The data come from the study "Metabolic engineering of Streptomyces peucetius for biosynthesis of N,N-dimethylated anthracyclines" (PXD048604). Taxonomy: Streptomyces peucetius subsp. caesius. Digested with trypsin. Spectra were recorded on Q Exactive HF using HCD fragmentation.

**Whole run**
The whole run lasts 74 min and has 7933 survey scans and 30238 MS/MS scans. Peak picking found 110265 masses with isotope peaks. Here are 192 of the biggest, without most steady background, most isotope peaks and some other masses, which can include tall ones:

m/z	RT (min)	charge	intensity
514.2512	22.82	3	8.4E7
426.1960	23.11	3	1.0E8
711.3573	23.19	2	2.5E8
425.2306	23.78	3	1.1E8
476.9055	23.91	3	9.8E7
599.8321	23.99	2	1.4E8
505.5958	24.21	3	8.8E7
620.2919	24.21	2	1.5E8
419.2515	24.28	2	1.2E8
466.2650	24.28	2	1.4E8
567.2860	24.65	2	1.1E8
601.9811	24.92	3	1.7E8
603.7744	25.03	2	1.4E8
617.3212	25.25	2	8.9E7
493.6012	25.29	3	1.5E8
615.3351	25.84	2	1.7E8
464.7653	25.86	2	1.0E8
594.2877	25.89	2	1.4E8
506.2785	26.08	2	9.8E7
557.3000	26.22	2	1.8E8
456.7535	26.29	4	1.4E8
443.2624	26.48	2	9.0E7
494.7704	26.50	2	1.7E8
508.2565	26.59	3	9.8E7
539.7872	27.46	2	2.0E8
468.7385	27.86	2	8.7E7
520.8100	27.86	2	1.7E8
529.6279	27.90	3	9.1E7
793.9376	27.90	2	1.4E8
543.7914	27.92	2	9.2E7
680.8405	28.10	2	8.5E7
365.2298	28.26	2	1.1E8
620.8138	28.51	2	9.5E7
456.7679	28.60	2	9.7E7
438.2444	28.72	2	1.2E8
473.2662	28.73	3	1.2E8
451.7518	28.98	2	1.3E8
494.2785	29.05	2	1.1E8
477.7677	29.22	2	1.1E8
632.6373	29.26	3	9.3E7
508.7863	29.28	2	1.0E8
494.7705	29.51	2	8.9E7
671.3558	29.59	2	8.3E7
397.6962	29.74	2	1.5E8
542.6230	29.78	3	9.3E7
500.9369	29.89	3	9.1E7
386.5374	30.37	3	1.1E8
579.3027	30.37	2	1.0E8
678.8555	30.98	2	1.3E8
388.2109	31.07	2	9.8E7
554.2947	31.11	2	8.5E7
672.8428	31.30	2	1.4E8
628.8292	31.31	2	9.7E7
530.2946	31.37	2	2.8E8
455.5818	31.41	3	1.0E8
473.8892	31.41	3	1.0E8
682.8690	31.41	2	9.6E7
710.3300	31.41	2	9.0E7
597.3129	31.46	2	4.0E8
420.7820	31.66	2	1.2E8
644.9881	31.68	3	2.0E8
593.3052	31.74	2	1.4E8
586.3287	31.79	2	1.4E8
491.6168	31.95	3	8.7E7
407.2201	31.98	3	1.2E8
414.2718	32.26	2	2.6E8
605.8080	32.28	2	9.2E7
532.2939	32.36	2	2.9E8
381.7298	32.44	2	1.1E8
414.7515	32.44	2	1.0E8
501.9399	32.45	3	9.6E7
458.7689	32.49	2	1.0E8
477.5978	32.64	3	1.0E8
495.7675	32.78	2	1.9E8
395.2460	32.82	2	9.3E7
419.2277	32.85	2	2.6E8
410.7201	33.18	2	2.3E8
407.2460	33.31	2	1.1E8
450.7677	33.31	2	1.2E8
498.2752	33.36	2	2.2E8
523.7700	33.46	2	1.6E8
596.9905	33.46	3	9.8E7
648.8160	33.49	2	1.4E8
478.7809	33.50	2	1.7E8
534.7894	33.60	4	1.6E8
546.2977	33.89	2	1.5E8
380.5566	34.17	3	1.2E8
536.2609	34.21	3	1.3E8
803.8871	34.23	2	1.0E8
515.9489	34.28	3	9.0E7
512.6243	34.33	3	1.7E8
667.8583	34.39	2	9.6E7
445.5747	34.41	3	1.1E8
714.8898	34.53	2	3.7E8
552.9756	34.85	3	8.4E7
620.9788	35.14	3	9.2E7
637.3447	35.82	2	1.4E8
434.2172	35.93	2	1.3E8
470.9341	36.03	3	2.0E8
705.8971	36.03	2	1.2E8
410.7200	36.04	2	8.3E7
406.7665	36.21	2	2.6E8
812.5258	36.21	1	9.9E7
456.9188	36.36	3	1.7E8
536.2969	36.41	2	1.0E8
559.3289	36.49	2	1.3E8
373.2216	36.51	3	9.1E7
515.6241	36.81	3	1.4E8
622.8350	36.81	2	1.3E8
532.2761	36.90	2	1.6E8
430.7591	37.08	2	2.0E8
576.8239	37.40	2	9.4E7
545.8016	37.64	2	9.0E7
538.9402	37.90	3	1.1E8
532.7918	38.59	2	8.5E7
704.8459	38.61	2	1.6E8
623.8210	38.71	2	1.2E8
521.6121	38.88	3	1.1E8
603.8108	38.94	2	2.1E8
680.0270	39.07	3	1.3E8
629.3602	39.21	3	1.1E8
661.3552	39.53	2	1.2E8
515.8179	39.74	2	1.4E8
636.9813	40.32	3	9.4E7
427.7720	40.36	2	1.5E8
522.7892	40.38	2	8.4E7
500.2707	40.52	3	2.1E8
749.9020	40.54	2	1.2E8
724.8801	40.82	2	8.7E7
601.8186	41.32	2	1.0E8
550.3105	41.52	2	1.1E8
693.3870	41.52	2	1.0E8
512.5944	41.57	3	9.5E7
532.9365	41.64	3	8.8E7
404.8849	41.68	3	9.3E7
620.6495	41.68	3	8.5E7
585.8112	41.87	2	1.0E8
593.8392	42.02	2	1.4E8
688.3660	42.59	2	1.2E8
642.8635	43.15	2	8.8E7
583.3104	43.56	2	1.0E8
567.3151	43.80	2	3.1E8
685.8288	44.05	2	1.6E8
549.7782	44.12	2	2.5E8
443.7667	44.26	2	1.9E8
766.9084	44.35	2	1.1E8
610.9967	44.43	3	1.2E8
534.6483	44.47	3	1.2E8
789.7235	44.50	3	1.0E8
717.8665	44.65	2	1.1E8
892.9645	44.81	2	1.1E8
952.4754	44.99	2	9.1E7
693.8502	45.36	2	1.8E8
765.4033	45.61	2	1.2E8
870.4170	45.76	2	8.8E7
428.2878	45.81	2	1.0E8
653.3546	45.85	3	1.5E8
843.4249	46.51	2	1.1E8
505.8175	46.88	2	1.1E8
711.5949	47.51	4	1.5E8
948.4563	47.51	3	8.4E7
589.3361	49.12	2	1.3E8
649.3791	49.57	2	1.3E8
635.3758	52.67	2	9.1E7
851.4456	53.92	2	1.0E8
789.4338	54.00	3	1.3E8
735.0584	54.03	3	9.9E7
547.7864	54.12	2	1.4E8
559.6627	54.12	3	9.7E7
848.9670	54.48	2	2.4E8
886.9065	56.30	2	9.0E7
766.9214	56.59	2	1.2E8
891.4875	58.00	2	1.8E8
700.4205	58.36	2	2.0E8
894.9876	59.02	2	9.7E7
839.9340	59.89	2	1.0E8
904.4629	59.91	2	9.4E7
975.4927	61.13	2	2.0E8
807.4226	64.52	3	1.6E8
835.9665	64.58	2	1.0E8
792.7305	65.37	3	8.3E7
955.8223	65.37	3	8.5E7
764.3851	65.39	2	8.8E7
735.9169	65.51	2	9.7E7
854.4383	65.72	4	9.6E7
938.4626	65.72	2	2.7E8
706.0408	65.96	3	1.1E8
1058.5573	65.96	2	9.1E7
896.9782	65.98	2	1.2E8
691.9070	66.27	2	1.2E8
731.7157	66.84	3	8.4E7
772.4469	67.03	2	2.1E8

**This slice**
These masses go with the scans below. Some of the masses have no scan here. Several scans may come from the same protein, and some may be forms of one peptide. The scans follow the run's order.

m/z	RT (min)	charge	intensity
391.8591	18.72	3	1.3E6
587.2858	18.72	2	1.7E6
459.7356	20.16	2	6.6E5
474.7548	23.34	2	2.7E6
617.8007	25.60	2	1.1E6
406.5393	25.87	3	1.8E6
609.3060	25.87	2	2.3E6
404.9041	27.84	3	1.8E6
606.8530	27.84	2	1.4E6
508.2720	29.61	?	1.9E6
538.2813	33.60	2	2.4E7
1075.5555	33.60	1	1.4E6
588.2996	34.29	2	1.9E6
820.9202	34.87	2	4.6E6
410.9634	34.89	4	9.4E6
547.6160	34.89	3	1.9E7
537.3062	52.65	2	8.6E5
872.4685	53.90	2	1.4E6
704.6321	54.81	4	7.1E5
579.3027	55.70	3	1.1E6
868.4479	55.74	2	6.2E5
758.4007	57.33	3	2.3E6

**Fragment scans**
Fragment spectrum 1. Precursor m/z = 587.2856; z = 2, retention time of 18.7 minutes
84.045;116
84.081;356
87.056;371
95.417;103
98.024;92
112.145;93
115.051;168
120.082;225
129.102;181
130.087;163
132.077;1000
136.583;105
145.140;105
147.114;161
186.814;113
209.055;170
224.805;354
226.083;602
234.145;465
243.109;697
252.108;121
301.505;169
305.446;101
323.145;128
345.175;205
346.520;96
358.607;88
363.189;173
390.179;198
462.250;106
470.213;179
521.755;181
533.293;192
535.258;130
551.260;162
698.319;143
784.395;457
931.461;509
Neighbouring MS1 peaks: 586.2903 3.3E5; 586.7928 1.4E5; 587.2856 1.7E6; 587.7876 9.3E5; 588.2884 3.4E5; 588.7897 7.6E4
Ions assigned: 147.114 is y1; 234.145 is y2; 363.189 is y3; 462.250 is y4; 533.293 is y5; 784.395 is y8; 931.461 is y9; 243.109 is b2; 390.179 is b3; 129.102 is y1-18; 130.087 is y1-17; 345.175 is y3-18; 521.755 is y10-17^2; 226.083 is b2-17; 87.056 is a1; 115.051 is int(GG); 252.108 is int(GGH); 323.145 is int(GGHA); 84.045 is E-18 immonium; 84.081 is K-17 immonium; 120.082 is F immonium
Assignment: NQFGGHAVESK [0.99]
From: Decarboxylating 6-phosphogluconate dehydrogenase (gnd, A0ABY6I8G8)

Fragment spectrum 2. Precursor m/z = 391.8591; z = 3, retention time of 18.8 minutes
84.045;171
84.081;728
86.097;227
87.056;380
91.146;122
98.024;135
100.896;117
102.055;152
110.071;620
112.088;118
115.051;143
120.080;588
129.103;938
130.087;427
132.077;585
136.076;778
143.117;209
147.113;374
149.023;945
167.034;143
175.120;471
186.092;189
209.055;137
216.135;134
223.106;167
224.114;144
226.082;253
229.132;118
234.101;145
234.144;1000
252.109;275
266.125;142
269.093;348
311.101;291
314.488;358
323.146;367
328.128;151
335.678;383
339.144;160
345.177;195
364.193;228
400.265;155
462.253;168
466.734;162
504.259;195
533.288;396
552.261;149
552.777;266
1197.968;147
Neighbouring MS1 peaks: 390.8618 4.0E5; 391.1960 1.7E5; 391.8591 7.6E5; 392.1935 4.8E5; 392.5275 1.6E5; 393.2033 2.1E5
The same neutral mass as scan 1, at another charge and at about the same time. Shared peaks include that scan's y1, y2, y4 and y5.
Ions assigned: 147.113 is y1; 234.144 is y2; 462.253 is y4; 533.288 is y5; 335.678 is y6^2; 364.193 is y7^2; 129.103 is y1-18; 130.087 is y1-17; 216.135 is y2-18; 345.177 is y3-18; 226.082 is b2-17; 87.056 is a1; 252.109 is int(GGH); 266.125 is int(GHA); 323.146 is int(GGHA); 84.045 is E-18 immonium; 84.081 is K-17 immonium; 102.055 is E immonium; 110.071 is H immonium; 120.080 is F immonium
Assignment: NQFGGHAVESK [0.99]
From: Decarboxylating 6-phosphogluconate dehydrogenase (gnd, A0ABY6I8G8)

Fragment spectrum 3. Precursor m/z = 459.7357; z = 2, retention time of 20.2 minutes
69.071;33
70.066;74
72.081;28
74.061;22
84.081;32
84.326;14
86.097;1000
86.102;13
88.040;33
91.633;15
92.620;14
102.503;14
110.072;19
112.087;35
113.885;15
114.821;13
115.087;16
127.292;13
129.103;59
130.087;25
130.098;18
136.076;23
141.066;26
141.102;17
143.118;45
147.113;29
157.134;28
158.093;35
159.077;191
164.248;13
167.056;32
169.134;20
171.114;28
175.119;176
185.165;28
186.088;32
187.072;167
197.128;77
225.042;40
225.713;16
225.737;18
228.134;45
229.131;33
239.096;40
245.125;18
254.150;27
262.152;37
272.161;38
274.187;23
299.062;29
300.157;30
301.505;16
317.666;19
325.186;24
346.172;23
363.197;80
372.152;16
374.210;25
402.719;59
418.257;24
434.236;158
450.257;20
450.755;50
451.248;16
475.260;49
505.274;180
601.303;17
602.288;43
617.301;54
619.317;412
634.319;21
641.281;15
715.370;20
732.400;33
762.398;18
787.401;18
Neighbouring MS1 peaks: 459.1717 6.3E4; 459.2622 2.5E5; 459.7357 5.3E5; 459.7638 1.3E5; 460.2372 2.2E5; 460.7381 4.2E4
Ions assigned: 175.119 is y1; 262.152 is y2; 363.197 is y3; 434.236 is y4; 505.274 is y5; 619.317 is y6; 732.400 is y7; 187.072 is b2; 300.157 is b3; 158.093 is y1-17; 245.125 is y2-17; 346.172 is y3-17; 601.303 is y6-18; 602.288 is y6-17; 715.370 is y7-17; 88.040 is a1; 159.077 is a2; 272.161 is a3; 186.088 is int(NA); 228.134 is int(IN); 74.061 is T immonium; 86.097 is L/I immonium; 112.087 is R-17 immonium
Assignment: DAINAATSR [0.99]
From: Chaperone protein ClpB (clpB, A0ABY6ILD4)

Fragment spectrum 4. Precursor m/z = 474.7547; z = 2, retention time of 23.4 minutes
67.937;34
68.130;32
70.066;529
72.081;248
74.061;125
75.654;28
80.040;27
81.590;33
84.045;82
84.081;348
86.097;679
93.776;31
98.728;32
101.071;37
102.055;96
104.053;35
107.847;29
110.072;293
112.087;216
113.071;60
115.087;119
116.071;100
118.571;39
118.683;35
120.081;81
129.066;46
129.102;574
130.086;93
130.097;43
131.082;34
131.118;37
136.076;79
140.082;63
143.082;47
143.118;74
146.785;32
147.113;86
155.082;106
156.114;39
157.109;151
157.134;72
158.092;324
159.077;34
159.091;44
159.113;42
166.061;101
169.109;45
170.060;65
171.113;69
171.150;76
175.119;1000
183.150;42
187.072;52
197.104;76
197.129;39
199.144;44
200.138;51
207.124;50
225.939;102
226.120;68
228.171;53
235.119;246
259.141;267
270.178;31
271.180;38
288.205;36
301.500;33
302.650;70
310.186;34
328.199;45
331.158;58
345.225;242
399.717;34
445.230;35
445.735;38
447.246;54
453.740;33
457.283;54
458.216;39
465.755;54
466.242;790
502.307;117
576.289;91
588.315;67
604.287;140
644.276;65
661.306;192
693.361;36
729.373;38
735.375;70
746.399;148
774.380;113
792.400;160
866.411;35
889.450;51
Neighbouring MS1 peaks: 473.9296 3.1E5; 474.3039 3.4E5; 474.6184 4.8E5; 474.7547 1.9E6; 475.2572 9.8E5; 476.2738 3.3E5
Ions assigned: 175.119 is y1; 288.205 is y2; 345.225 is y3; 588.315 is y5; 735.375 is y6; 792.400 is y7; 604.287 is b5; 302.650 is b5^2; 661.306 is b6; 331.158 is b6^2; 774.380 is b7; 157.109 is y1-18; 158.092 is y1-17; 271.180 is y2-17; 328.199 is y3-17; 197.104 is b2-17; 458.216 is b4-17; 644.276 is b6-17; 576.289 is a5; 746.399 is a7; 465.755 is parent-18^2; 466.242 is parent-17^2; 84.045 is E-18 immonium; 86.097 is L/I immonium; 102.055 is E immonium; 112.087 is R-17 immonium; 120.081 is F immonium
Assignment: RGFNEGLR [0.99]

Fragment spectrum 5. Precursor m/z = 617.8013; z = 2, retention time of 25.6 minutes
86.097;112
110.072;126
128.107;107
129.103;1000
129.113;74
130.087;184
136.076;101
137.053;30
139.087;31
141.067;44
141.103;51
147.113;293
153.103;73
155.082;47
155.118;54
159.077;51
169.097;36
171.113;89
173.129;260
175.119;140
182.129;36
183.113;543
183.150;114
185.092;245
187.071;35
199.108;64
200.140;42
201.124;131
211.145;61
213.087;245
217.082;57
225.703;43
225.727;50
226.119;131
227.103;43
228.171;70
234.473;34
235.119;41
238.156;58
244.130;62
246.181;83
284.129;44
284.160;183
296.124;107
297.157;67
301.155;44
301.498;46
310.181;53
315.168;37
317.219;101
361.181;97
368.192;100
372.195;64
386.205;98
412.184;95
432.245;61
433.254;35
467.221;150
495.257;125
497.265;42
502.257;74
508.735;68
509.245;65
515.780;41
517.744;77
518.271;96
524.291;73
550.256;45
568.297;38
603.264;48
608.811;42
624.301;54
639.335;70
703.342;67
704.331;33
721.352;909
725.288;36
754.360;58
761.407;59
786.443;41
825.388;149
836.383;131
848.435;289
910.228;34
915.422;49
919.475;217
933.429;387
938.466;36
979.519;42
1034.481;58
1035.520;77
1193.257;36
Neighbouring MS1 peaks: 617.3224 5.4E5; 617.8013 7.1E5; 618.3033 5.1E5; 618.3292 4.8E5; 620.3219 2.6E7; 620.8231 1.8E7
Ions assigned: 147.113 is y1; 310.181 is y2; 495.257 is y4; 624.301 is y5; 721.352 is y6; 361.181 is y6^2; 836.383 is y7; 933.429 is y8; 467.221 is y8^2; 1034.481 is y9; 517.744 is y9^2; 201.124 is b2; 129.103 is y1-18; 130.087 is y1-17; 703.342 is y6-18; 704.331 is y6-17; 915.422 is y8-18; 508.735 is y9-18^2; 183.113 is b2-18; 284.160 is b3-18; 173.129 is a2; 412.184 is int(PEGQ); 136.076 is Y immonium
Assignment: VTTPDPEGQYK [0.99]
From: Chaperone protein ClpB (clpB, A0ABY6ILD4)

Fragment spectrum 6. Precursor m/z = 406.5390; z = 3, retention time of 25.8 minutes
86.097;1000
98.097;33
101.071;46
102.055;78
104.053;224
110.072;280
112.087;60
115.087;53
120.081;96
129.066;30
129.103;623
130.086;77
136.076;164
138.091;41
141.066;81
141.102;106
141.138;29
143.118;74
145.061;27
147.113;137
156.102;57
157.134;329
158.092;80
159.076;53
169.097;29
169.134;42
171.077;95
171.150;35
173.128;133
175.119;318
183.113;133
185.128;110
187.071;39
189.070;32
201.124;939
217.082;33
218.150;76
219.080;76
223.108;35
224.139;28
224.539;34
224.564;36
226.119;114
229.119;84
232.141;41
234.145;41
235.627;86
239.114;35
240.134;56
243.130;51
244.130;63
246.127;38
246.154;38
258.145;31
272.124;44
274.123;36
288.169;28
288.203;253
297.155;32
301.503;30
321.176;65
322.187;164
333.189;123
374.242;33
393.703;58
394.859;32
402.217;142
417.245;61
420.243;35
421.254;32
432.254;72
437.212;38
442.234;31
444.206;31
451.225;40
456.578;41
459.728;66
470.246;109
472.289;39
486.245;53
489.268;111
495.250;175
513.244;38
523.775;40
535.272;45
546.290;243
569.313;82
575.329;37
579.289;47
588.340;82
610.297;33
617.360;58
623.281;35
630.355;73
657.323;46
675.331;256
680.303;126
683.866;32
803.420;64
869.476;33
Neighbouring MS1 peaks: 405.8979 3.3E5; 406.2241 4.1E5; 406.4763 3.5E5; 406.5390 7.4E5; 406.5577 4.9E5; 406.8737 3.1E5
Ions assigned: 175.119 is y1; 288.203 is y2; 417.245 is y3; 546.290 is y4; 675.331 is y5; 803.420 is y6; 402.217 is y6^2; 459.728 is y7^2; 495.250 is y8^2; 229.119 is b2; 158.092 is y1-17; 657.323 is y5-18; 393.703 is y6-17^2; 486.245 is y8-18^2; 513.244 is b9-18^2; 201.124 is a2; 444.206 is int(ADKE); 86.097 is L/I immonium; 102.055 is E immonium; 112.087 is R-17 immonium
Assignment: DLADKEEELR [0.99]
From: Chaperone protein ClpB (clpB, A0ABY6ILD4)

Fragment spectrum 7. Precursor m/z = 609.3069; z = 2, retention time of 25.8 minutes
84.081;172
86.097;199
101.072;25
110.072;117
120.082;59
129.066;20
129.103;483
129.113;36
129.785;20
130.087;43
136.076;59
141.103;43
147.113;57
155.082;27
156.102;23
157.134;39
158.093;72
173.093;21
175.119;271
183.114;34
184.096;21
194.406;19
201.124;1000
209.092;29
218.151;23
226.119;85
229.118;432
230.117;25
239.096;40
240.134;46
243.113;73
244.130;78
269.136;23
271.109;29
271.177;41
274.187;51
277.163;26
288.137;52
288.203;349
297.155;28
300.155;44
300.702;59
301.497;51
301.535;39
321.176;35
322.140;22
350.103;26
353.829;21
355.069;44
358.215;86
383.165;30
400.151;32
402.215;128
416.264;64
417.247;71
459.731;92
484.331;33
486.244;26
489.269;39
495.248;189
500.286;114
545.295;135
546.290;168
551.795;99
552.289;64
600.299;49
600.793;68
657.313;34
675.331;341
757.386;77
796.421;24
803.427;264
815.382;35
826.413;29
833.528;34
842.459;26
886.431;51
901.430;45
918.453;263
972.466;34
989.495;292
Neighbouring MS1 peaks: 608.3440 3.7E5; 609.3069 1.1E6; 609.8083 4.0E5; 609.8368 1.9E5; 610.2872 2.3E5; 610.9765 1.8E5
The same neutral mass as scan 6, at another charge and at about the same time. The peaks in common include that scan's y2, y3, y4, y5, y6, y6^2, y7^2 and y8^2.
Ions assigned: 175.119 is y1; 288.203 is y2; 417.247 is y3; 546.290 is y4; 675.331 is y5; 803.427 is y6; 402.215 is y6^2; 918.453 is y7; 459.731 is y7^2; 989.495 is y8; 495.248 is y8^2; 551.795 is y9^2; 229.118 is b2; 300.155 is b3; 158.093 is y1-17; 271.177 is y2-17; 901.430 is y7-17; 972.466 is y8-17; 486.244 is y8-18^2; 201.124 is a2; 600.299 is parent-18^2; 600.793 is parent-17^2; 244.130 is int(DK); 84.081 is K-17 immonium; 86.097 is L/I immonium; 129.113 is R immonium
Assignment: DLADKEEELR [0.99]
From: Chaperone protein ClpB (clpB, A0ABY6ILD4)

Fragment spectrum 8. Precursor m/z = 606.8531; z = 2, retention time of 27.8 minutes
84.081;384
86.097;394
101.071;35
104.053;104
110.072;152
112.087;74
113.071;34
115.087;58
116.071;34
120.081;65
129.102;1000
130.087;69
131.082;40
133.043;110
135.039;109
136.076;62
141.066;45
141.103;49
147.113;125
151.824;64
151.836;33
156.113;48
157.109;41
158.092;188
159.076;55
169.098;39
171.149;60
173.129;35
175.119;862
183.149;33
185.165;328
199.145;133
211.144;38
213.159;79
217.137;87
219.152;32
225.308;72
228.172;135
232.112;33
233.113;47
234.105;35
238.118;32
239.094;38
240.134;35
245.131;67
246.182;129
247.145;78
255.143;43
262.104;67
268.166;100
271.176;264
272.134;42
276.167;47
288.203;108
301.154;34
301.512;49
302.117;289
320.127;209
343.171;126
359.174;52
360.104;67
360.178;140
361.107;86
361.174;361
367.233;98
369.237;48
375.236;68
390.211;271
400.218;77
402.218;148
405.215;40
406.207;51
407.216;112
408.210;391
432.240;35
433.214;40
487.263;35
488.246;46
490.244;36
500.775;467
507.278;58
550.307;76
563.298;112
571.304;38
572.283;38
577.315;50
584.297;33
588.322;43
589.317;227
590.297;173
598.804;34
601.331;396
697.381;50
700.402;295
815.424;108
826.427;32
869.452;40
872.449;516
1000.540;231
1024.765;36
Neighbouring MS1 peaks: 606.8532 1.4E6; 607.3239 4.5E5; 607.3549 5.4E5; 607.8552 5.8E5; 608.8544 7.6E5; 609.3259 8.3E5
Ions assigned: 175.119 is y1; 288.203 is y2; 375.236 is y3; 601.331 is y5; 700.402 is y6; 815.424 is y7; 408.210 is y7^2; 872.449 is y8; 1000.540 is y9; 500.775 is y9^2; 550.307 is y10^2; 213.159 is b2; 157.109 is y1-18; 158.092 is y1-17; 271.176 is y2-17; 584.297 is y5-17; 185.165 is a2; 400.218 is int(VKGD); 84.081 is K-17 immonium; 86.097 is L/I immonium; 112.087 is R-17 immonium
Assignment: IVKGDVPESLR [0.99]
From: Chaperone protein ClpB (clpB, A0ABY6ILD4)

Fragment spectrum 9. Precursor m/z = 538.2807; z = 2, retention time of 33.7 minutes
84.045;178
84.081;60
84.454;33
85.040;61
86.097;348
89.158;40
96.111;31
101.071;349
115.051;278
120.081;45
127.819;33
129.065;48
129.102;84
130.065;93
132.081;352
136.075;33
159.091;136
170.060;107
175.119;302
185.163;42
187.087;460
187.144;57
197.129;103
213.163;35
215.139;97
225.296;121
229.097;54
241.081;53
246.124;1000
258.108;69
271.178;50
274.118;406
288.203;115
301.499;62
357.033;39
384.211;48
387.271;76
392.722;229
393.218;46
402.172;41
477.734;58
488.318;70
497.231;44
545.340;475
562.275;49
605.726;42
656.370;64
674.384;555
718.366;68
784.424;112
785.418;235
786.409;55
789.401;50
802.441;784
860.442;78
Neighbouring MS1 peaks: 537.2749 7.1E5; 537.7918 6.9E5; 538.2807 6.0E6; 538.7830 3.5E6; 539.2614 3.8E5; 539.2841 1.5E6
Ions assigned: 175.119 is y1; 288.203 is y2; 387.271 is y3; 488.318 is y4; 545.340 is y5; 674.384 is y6; 802.441 is y7; 274.118 is b2; 271.178 is y2-17; 656.370 is y6-18; 784.424 is y7-18; 785.418 is y7-17; 392.722 is y7-18^2; 246.124 is a2; 258.108 is int(QE); 84.045 is E-18 immonium; 86.097 is L/I immonium; 101.071 is Q immonium; 159.091 is W immonium
Assignment: SWQEGTVIR [0.99]
From: Decarboxylating 6-phosphogluconate dehydrogenase (gnd, A0ABY6I8G8)

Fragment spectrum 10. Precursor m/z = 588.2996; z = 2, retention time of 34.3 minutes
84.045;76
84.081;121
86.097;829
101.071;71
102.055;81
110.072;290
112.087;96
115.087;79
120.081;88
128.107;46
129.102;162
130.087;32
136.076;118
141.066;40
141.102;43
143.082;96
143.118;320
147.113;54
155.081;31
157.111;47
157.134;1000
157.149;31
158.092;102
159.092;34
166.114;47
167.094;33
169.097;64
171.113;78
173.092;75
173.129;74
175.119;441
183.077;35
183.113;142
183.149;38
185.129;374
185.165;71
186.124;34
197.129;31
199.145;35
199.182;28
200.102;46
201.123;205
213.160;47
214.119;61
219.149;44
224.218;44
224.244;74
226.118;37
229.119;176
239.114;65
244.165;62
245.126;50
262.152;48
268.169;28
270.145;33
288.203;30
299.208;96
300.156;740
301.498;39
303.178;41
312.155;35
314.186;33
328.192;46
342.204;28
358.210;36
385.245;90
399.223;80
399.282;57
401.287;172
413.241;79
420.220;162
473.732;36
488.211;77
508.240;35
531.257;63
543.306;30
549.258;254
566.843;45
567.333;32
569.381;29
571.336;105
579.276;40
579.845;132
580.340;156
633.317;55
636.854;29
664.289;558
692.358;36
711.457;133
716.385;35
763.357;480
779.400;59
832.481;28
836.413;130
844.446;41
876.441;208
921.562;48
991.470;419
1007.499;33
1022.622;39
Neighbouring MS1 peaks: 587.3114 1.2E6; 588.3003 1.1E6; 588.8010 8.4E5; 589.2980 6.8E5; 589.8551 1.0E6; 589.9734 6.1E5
Ions assigned: 175.119 is y1; 262.152 is y2; 420.220 is y4; 549.258 is y5; 664.289 is y6; 763.357 is y7; 876.441 is y8; 991.470 is y9; 185.129 is b2; 300.156 is b3; 413.241 is b4; 158.092 is y1-17; 245.126 is y2-17; 531.257 is y5-18; 157.134 is a2; 385.245 is a4; 185.165 is int(LV-28); 201.123 is int(ID-28); 213.160 is int(LV); 229.119 is int(ID); 342.204 is int(IDL); 84.045 is E-18 immonium; 86.097 is L/I immonium; 102.055 is E immonium; 112.087 is R-17 immonium
Assignment: AIDLVDESASR [0.99]
From: Chaperone protein ClpB (clpB, A0ABY6ILD4)

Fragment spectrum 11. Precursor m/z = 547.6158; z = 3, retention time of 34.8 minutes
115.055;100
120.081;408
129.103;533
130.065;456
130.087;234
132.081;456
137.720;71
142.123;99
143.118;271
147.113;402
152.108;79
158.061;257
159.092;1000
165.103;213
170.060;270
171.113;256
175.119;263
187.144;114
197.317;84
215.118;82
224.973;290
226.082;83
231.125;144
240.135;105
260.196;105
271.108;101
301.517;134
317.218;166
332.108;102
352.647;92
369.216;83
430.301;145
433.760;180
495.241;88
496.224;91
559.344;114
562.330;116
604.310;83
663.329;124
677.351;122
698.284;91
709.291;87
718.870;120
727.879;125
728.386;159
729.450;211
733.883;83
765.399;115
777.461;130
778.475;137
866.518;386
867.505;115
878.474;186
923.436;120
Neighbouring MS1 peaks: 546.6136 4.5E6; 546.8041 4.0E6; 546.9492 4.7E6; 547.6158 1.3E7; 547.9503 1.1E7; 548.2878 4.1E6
Ions assigned: 147.113 is y1; 260.196 is y2; 317.218 is y3; 430.301 is y4; 559.344 is y5; 729.450 is y7; 866.518 is y8; 433.760 is y8^2; 562.330 is y10^2; 677.351 is y12^2; 727.879 is y13^2; 129.103 is y1-18; 130.087 is y1-17; 718.870 is y13-18^2; 332.108 is int(TDD); 159.092 is W immonium; 728.386 is y13^2 iso1
Assignment: WTDDEKHAVELGLK [0.99]
From: Decarboxylating 6-phosphogluconate dehydrogenase (gnd, A0ABY6I8G8)

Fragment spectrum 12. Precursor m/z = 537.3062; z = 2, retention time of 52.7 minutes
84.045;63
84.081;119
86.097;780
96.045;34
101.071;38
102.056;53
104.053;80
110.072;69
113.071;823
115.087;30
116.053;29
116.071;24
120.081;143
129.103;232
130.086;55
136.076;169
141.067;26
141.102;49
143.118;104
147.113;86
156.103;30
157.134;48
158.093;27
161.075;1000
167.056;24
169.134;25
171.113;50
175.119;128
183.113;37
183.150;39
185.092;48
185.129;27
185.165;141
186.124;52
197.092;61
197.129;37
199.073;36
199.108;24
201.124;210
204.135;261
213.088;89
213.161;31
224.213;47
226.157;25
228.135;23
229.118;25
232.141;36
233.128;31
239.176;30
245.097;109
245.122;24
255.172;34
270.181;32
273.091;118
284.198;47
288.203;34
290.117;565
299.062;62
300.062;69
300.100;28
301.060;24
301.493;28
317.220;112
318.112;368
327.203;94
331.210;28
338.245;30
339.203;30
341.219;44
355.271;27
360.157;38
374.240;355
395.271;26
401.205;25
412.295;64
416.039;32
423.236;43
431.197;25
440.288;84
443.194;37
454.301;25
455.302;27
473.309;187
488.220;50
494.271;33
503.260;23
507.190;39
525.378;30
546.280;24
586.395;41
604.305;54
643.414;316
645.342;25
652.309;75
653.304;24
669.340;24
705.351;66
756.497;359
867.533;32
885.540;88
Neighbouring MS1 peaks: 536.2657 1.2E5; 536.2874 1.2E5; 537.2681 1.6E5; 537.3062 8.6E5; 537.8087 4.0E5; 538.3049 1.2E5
Ions assigned: 147.113 is y1; 204.135 is y2; 317.220 is y3; 374.240 is y4; 473.309 is y5; 586.395 is y6; 643.414 is y7; 756.497 is y8; 885.540 is y9; 318.112 is b2; 431.197 is b3; 488.220 is b4; 129.103 is y1-18; 130.086 is y1-17; 186.124 is y2-18; 867.533 is y9-18; 300.100 is b2-18; 161.075 is a1; 290.117 is a2; 143.118 is int(LG-28); 171.113 is int(LG); 185.165 is int(LV-28); 213.161 is int(LV); 228.135 is int(GLG); 270.181 is int(GLV); 284.198 is int(LGL); 327.203 is int(GLVG); 84.045 is E-18 immonium; 84.081 is K-17 immonium; 86.097 is L/I immonium; 102.056 is E immonium; 104.053 is M immonium
Assignment: (+57.02)-MELGLVGLGK [0.80]; alternatively M(+57.02)ELGLVGLGK [0.05]
From: Decarboxylating 6-phosphogluconate dehydrogenase (gnd, A0ABY6I8G8)

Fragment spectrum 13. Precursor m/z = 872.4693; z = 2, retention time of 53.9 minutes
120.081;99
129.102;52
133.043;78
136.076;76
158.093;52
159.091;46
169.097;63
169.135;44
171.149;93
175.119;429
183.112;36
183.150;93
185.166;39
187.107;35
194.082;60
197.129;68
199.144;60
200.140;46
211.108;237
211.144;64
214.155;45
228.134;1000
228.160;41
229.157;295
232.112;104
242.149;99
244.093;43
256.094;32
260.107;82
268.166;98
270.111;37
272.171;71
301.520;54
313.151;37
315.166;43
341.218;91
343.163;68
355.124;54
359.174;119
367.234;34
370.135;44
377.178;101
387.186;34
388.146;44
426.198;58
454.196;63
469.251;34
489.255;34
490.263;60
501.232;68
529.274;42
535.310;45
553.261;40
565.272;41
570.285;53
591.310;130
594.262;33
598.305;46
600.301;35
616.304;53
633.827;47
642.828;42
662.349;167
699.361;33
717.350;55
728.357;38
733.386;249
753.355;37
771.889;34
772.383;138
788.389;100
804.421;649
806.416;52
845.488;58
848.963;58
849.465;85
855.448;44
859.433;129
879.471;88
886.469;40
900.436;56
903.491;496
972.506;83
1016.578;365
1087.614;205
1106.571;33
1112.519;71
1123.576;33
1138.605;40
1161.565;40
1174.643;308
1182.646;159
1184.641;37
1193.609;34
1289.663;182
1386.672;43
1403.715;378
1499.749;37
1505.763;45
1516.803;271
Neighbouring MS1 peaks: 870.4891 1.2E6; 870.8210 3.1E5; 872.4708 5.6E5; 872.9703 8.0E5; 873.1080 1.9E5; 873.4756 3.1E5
Ions assigned: 175.119 is y1; 377.178 is y3; 490.263 is y4; 591.310 is y5; 662.349 is y6; 733.386 is y7; 804.421 is y8; 903.491 is y9; 1016.578 is y10; 1087.614 is y11; 1174.643 is y12; 1289.663 is y13; 1403.715 is y14; 1516.803 is y15; 228.134 is b2; 341.218 is b3; 570.285 is b5; 728.357 is b7; 158.093 is y1-17; 886.469 is y9-17; 535.310 is y11-18^2; 211.108 is b2-17; 553.261 is b5-17; 200.140 is a2; 214.155 is int(QI-28); 242.149 is int(QI); 315.166 is int(AAAT); 343.163 is int(IND); 387.186 is int(DSAL); 388.146 is int(NDSA)
Assignment: VQINDSALVAAATLSDR [0.99]
From: Chaperone protein ClpB (clpB, A0ABY6ILD4)

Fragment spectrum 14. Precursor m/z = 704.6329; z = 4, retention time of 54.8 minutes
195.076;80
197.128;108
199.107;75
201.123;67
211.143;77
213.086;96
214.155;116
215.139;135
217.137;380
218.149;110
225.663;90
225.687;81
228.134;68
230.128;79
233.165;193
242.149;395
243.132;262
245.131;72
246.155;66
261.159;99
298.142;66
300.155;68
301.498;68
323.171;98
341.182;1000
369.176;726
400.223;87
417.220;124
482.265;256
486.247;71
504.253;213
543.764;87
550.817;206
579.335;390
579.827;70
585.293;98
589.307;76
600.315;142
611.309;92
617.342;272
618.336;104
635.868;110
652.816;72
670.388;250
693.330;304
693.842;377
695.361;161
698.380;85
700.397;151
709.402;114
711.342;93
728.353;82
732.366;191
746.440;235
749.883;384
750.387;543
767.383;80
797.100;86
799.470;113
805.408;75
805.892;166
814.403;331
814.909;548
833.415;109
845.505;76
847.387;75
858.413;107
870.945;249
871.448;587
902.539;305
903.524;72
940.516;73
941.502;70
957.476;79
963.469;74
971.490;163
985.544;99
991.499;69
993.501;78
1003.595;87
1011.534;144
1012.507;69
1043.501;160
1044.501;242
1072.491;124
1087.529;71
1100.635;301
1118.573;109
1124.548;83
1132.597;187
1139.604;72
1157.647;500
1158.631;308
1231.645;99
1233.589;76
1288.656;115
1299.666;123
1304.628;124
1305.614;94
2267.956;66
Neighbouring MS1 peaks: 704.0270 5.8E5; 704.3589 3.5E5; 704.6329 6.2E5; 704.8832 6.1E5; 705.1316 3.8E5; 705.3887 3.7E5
Ions assigned: 218.149 is y2; 746.440 is y7; 845.505 is y8; 902.539 is y9; 1100.635 is y11; 550.817 is y11^2; 1157.647 is y12; 579.335 is y12^2; 635.868 is y13^2; 709.402 is y14^2; 242.149 is b3; 957.476 is b19^2; 1299.666 is b26^2; 201.123 is y2-17; 700.397 is y14-18^2; 214.155 is a3
Assignment: AGIADPDRPTGSFLFLGPTGVGKTELAK [0.90]
From: Chaperone protein ClpB (clpB, A0ABY6ILD4)

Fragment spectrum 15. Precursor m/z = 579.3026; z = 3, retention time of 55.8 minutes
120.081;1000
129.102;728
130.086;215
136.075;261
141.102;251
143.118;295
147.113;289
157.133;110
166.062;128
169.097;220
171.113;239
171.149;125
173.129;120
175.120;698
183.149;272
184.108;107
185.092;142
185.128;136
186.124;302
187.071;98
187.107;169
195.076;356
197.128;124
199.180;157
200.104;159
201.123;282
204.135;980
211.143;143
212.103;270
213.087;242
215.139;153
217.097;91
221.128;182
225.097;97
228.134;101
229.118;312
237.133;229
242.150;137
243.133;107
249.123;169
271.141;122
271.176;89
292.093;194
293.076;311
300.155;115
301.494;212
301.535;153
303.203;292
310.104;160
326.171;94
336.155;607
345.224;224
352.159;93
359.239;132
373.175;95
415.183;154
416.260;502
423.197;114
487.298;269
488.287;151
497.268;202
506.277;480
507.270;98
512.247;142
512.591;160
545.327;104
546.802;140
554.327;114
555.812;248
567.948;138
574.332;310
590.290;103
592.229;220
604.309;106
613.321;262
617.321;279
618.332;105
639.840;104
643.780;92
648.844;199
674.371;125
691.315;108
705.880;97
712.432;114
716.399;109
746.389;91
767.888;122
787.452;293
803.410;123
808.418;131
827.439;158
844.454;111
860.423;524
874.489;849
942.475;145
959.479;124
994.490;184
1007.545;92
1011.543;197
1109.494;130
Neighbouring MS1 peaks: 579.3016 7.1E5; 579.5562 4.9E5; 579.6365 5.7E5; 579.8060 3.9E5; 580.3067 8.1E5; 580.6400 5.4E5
Ions assigned: 147.113 is y1; 204.135 is y2; 303.203 is y3; 545.327 is y5; 674.371 is y6; 787.452 is y7; 874.489 is y8; 1011.543 is y9; 506.277 is y9^2; 555.812 is y10^2; 613.321 is y11^2; 648.844 is y12^2; 212.103 is b2; 129.102 is y1-18; 130.086 is y1-17; 186.124 is y2-18; 187.107 is y2-17; 497.268 is y9-18^2; 546.802 is y10-18^2; 639.840 is y12-18^2; 195.076 is b2-17; 310.104 is b3-17; 423.197 is b8-17^2; 184.108 is a2; 300.155 is int(DLA); 326.171 is int(PDL); 352.159 is int(DVH); 415.183 is int(DLAD)
Assignment: NPDLADVHSLEELVGK [0.99]
From: Decarboxylating 6-phosphogluconate dehydrogenase (gnd, A0ABY6I8G8)
Another precursor seems to contribute: AVAQALVDSPAFSVVGGGDSAAAVR [z=4] - 171.113 is b2; 175.120 is y1; 242.150 is b3; 345.224 is y3; 416.260 is y4; 487.298 is y5; 554.327 is b6; 574.332 is y6; 860.423 is y10

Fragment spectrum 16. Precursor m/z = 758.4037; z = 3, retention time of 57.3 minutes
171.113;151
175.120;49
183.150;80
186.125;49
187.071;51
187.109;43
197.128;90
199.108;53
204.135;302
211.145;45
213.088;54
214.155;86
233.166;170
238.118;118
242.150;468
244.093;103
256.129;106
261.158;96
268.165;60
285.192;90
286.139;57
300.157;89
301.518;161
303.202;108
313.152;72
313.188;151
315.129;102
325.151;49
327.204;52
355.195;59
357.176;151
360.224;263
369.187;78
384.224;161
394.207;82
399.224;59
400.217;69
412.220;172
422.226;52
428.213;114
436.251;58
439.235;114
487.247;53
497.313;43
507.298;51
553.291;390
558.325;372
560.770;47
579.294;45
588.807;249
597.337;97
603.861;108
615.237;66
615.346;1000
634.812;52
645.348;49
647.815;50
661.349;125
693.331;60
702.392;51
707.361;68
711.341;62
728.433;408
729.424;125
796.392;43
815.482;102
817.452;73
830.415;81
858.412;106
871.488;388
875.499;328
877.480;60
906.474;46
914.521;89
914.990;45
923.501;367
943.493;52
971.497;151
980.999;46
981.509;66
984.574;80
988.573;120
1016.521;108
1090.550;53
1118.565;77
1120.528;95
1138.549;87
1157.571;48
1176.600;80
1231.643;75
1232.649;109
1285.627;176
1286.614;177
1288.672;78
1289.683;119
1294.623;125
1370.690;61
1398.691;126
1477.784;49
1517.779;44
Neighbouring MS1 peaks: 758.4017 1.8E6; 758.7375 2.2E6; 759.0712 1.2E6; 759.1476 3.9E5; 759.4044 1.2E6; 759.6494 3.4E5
Against scan 14, the neutral mass is about 542.31 Da lighter. The peaks in common include scan 14's b3. Shifted by that mass: scan 14's y9 to 360.224 (y4 here), y11 to 558.325 (y6 here), y12 to 615.346 (y7 here).
Ions assigned: 204.135 is y2; 303.202 is y3; 360.224 is y4; 558.325 is y6; 615.346 is y7; 728.433 is y8; 875.499 is y9; 988.573 is y10; 1477.784 is y15; 817.452 is y16^2; 923.501 is y18^2; 980.999 is y19^2; 1016.521 is y20^2; 242.150 is b3; 313.188 is b4; 428.213 is b5; 796.392 is b8; 1138.549 is b12; 1285.627 is b13; 1398.691 is b14; 186.125 is y2-18; 187.109 is y2-17; 285.192 is y3-18; 597.337 is y7-18; 914.990 is y18-17^2; 1120.528 is b12-18; 560.770 is b12-18^2; 214.155 is a3; 400.217 is a5; 171.113 is int(GI); 187.071 is int(AD); 199.108 is int(PT); 213.088 is int(DP); 233.166 is int(FL-28); 238.118 is int(PTG-18); 256.129 is int(PTG); 261.158 is int(FL); 268.165 is int(LGP); 300.157 is int(IAD); 313.152 is int(GPTG); 355.195 is int(PTGV); 357.176 is int(GIAD); 369.187 is int(PDR); 412.220 is int(PTGVG); 981.509 is y19^2 iso1
Assignment: AGIADPDRPTGSFLFLGPTGVGK [0.99]
From: Chaperone protein ClpB (clpB, A0ABY6ILD4)

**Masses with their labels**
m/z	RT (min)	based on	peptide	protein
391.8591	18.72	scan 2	NQFGGHAVESK	gnd
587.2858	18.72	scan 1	NQFGGHAVESK	gnd
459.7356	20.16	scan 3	DAINAATSR	clpB
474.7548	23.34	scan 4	RGFNEGLR	-
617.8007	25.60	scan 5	VTTPDPEGQYK	clpB
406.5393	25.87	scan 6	DLADKEEELR	clpB
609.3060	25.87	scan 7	DLADKEEELR	clpB
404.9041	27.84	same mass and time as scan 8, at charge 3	IVKGDVPESLR	clpB
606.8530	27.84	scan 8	IVKGDVPESLR	clpB
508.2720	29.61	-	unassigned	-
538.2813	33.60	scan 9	SWQEGTVIR	gnd
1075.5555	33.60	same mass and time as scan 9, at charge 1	SWQEGTVIR	gnd
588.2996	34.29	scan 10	AIDLVDESASR	clpB
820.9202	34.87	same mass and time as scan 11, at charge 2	WTDDEKHAVELGLK	gnd
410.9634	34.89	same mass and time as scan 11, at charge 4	WTDDEKHAVELGLK	gnd
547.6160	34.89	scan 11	WTDDEKHAVELGLK	gnd
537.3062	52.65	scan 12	(+57.02)-MELGLVGLGK (site uncertain)	gnd
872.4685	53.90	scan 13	VQINDSALVAAATLSDR	clpB
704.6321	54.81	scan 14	AGIADPDRPTGSFLFLGPTGVGKTELAK	clpB
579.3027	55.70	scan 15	NPDLADVHSLEELVGK	gnd
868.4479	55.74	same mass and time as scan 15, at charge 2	NPDLADVHSLEELVGK	gnd
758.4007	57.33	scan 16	AGIADPDRPTGSFLFLGPTGVGK	clpB

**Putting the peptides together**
- Scans 1, 2, 9, 11, 12 and 15: 5 peptides of Decarboxylating 6-phosphogluconate dehydrogenase (gnd, A0ABY6I8G8). These scans cover residues 1-10, 32-47, 89-102, 200-208 and 281-291 of its 292 residues.
- Scans 3, 5, 6, 7, 8, 10, 13, 14 and 16: 8 peptides of Chaperone protein ClpB (clpB, A0ABY6ILD4). These scans cover residues 11-19, 150-160, 224-234, 365-381, 392-402, 449-458 and 595-622 of its 863 residues.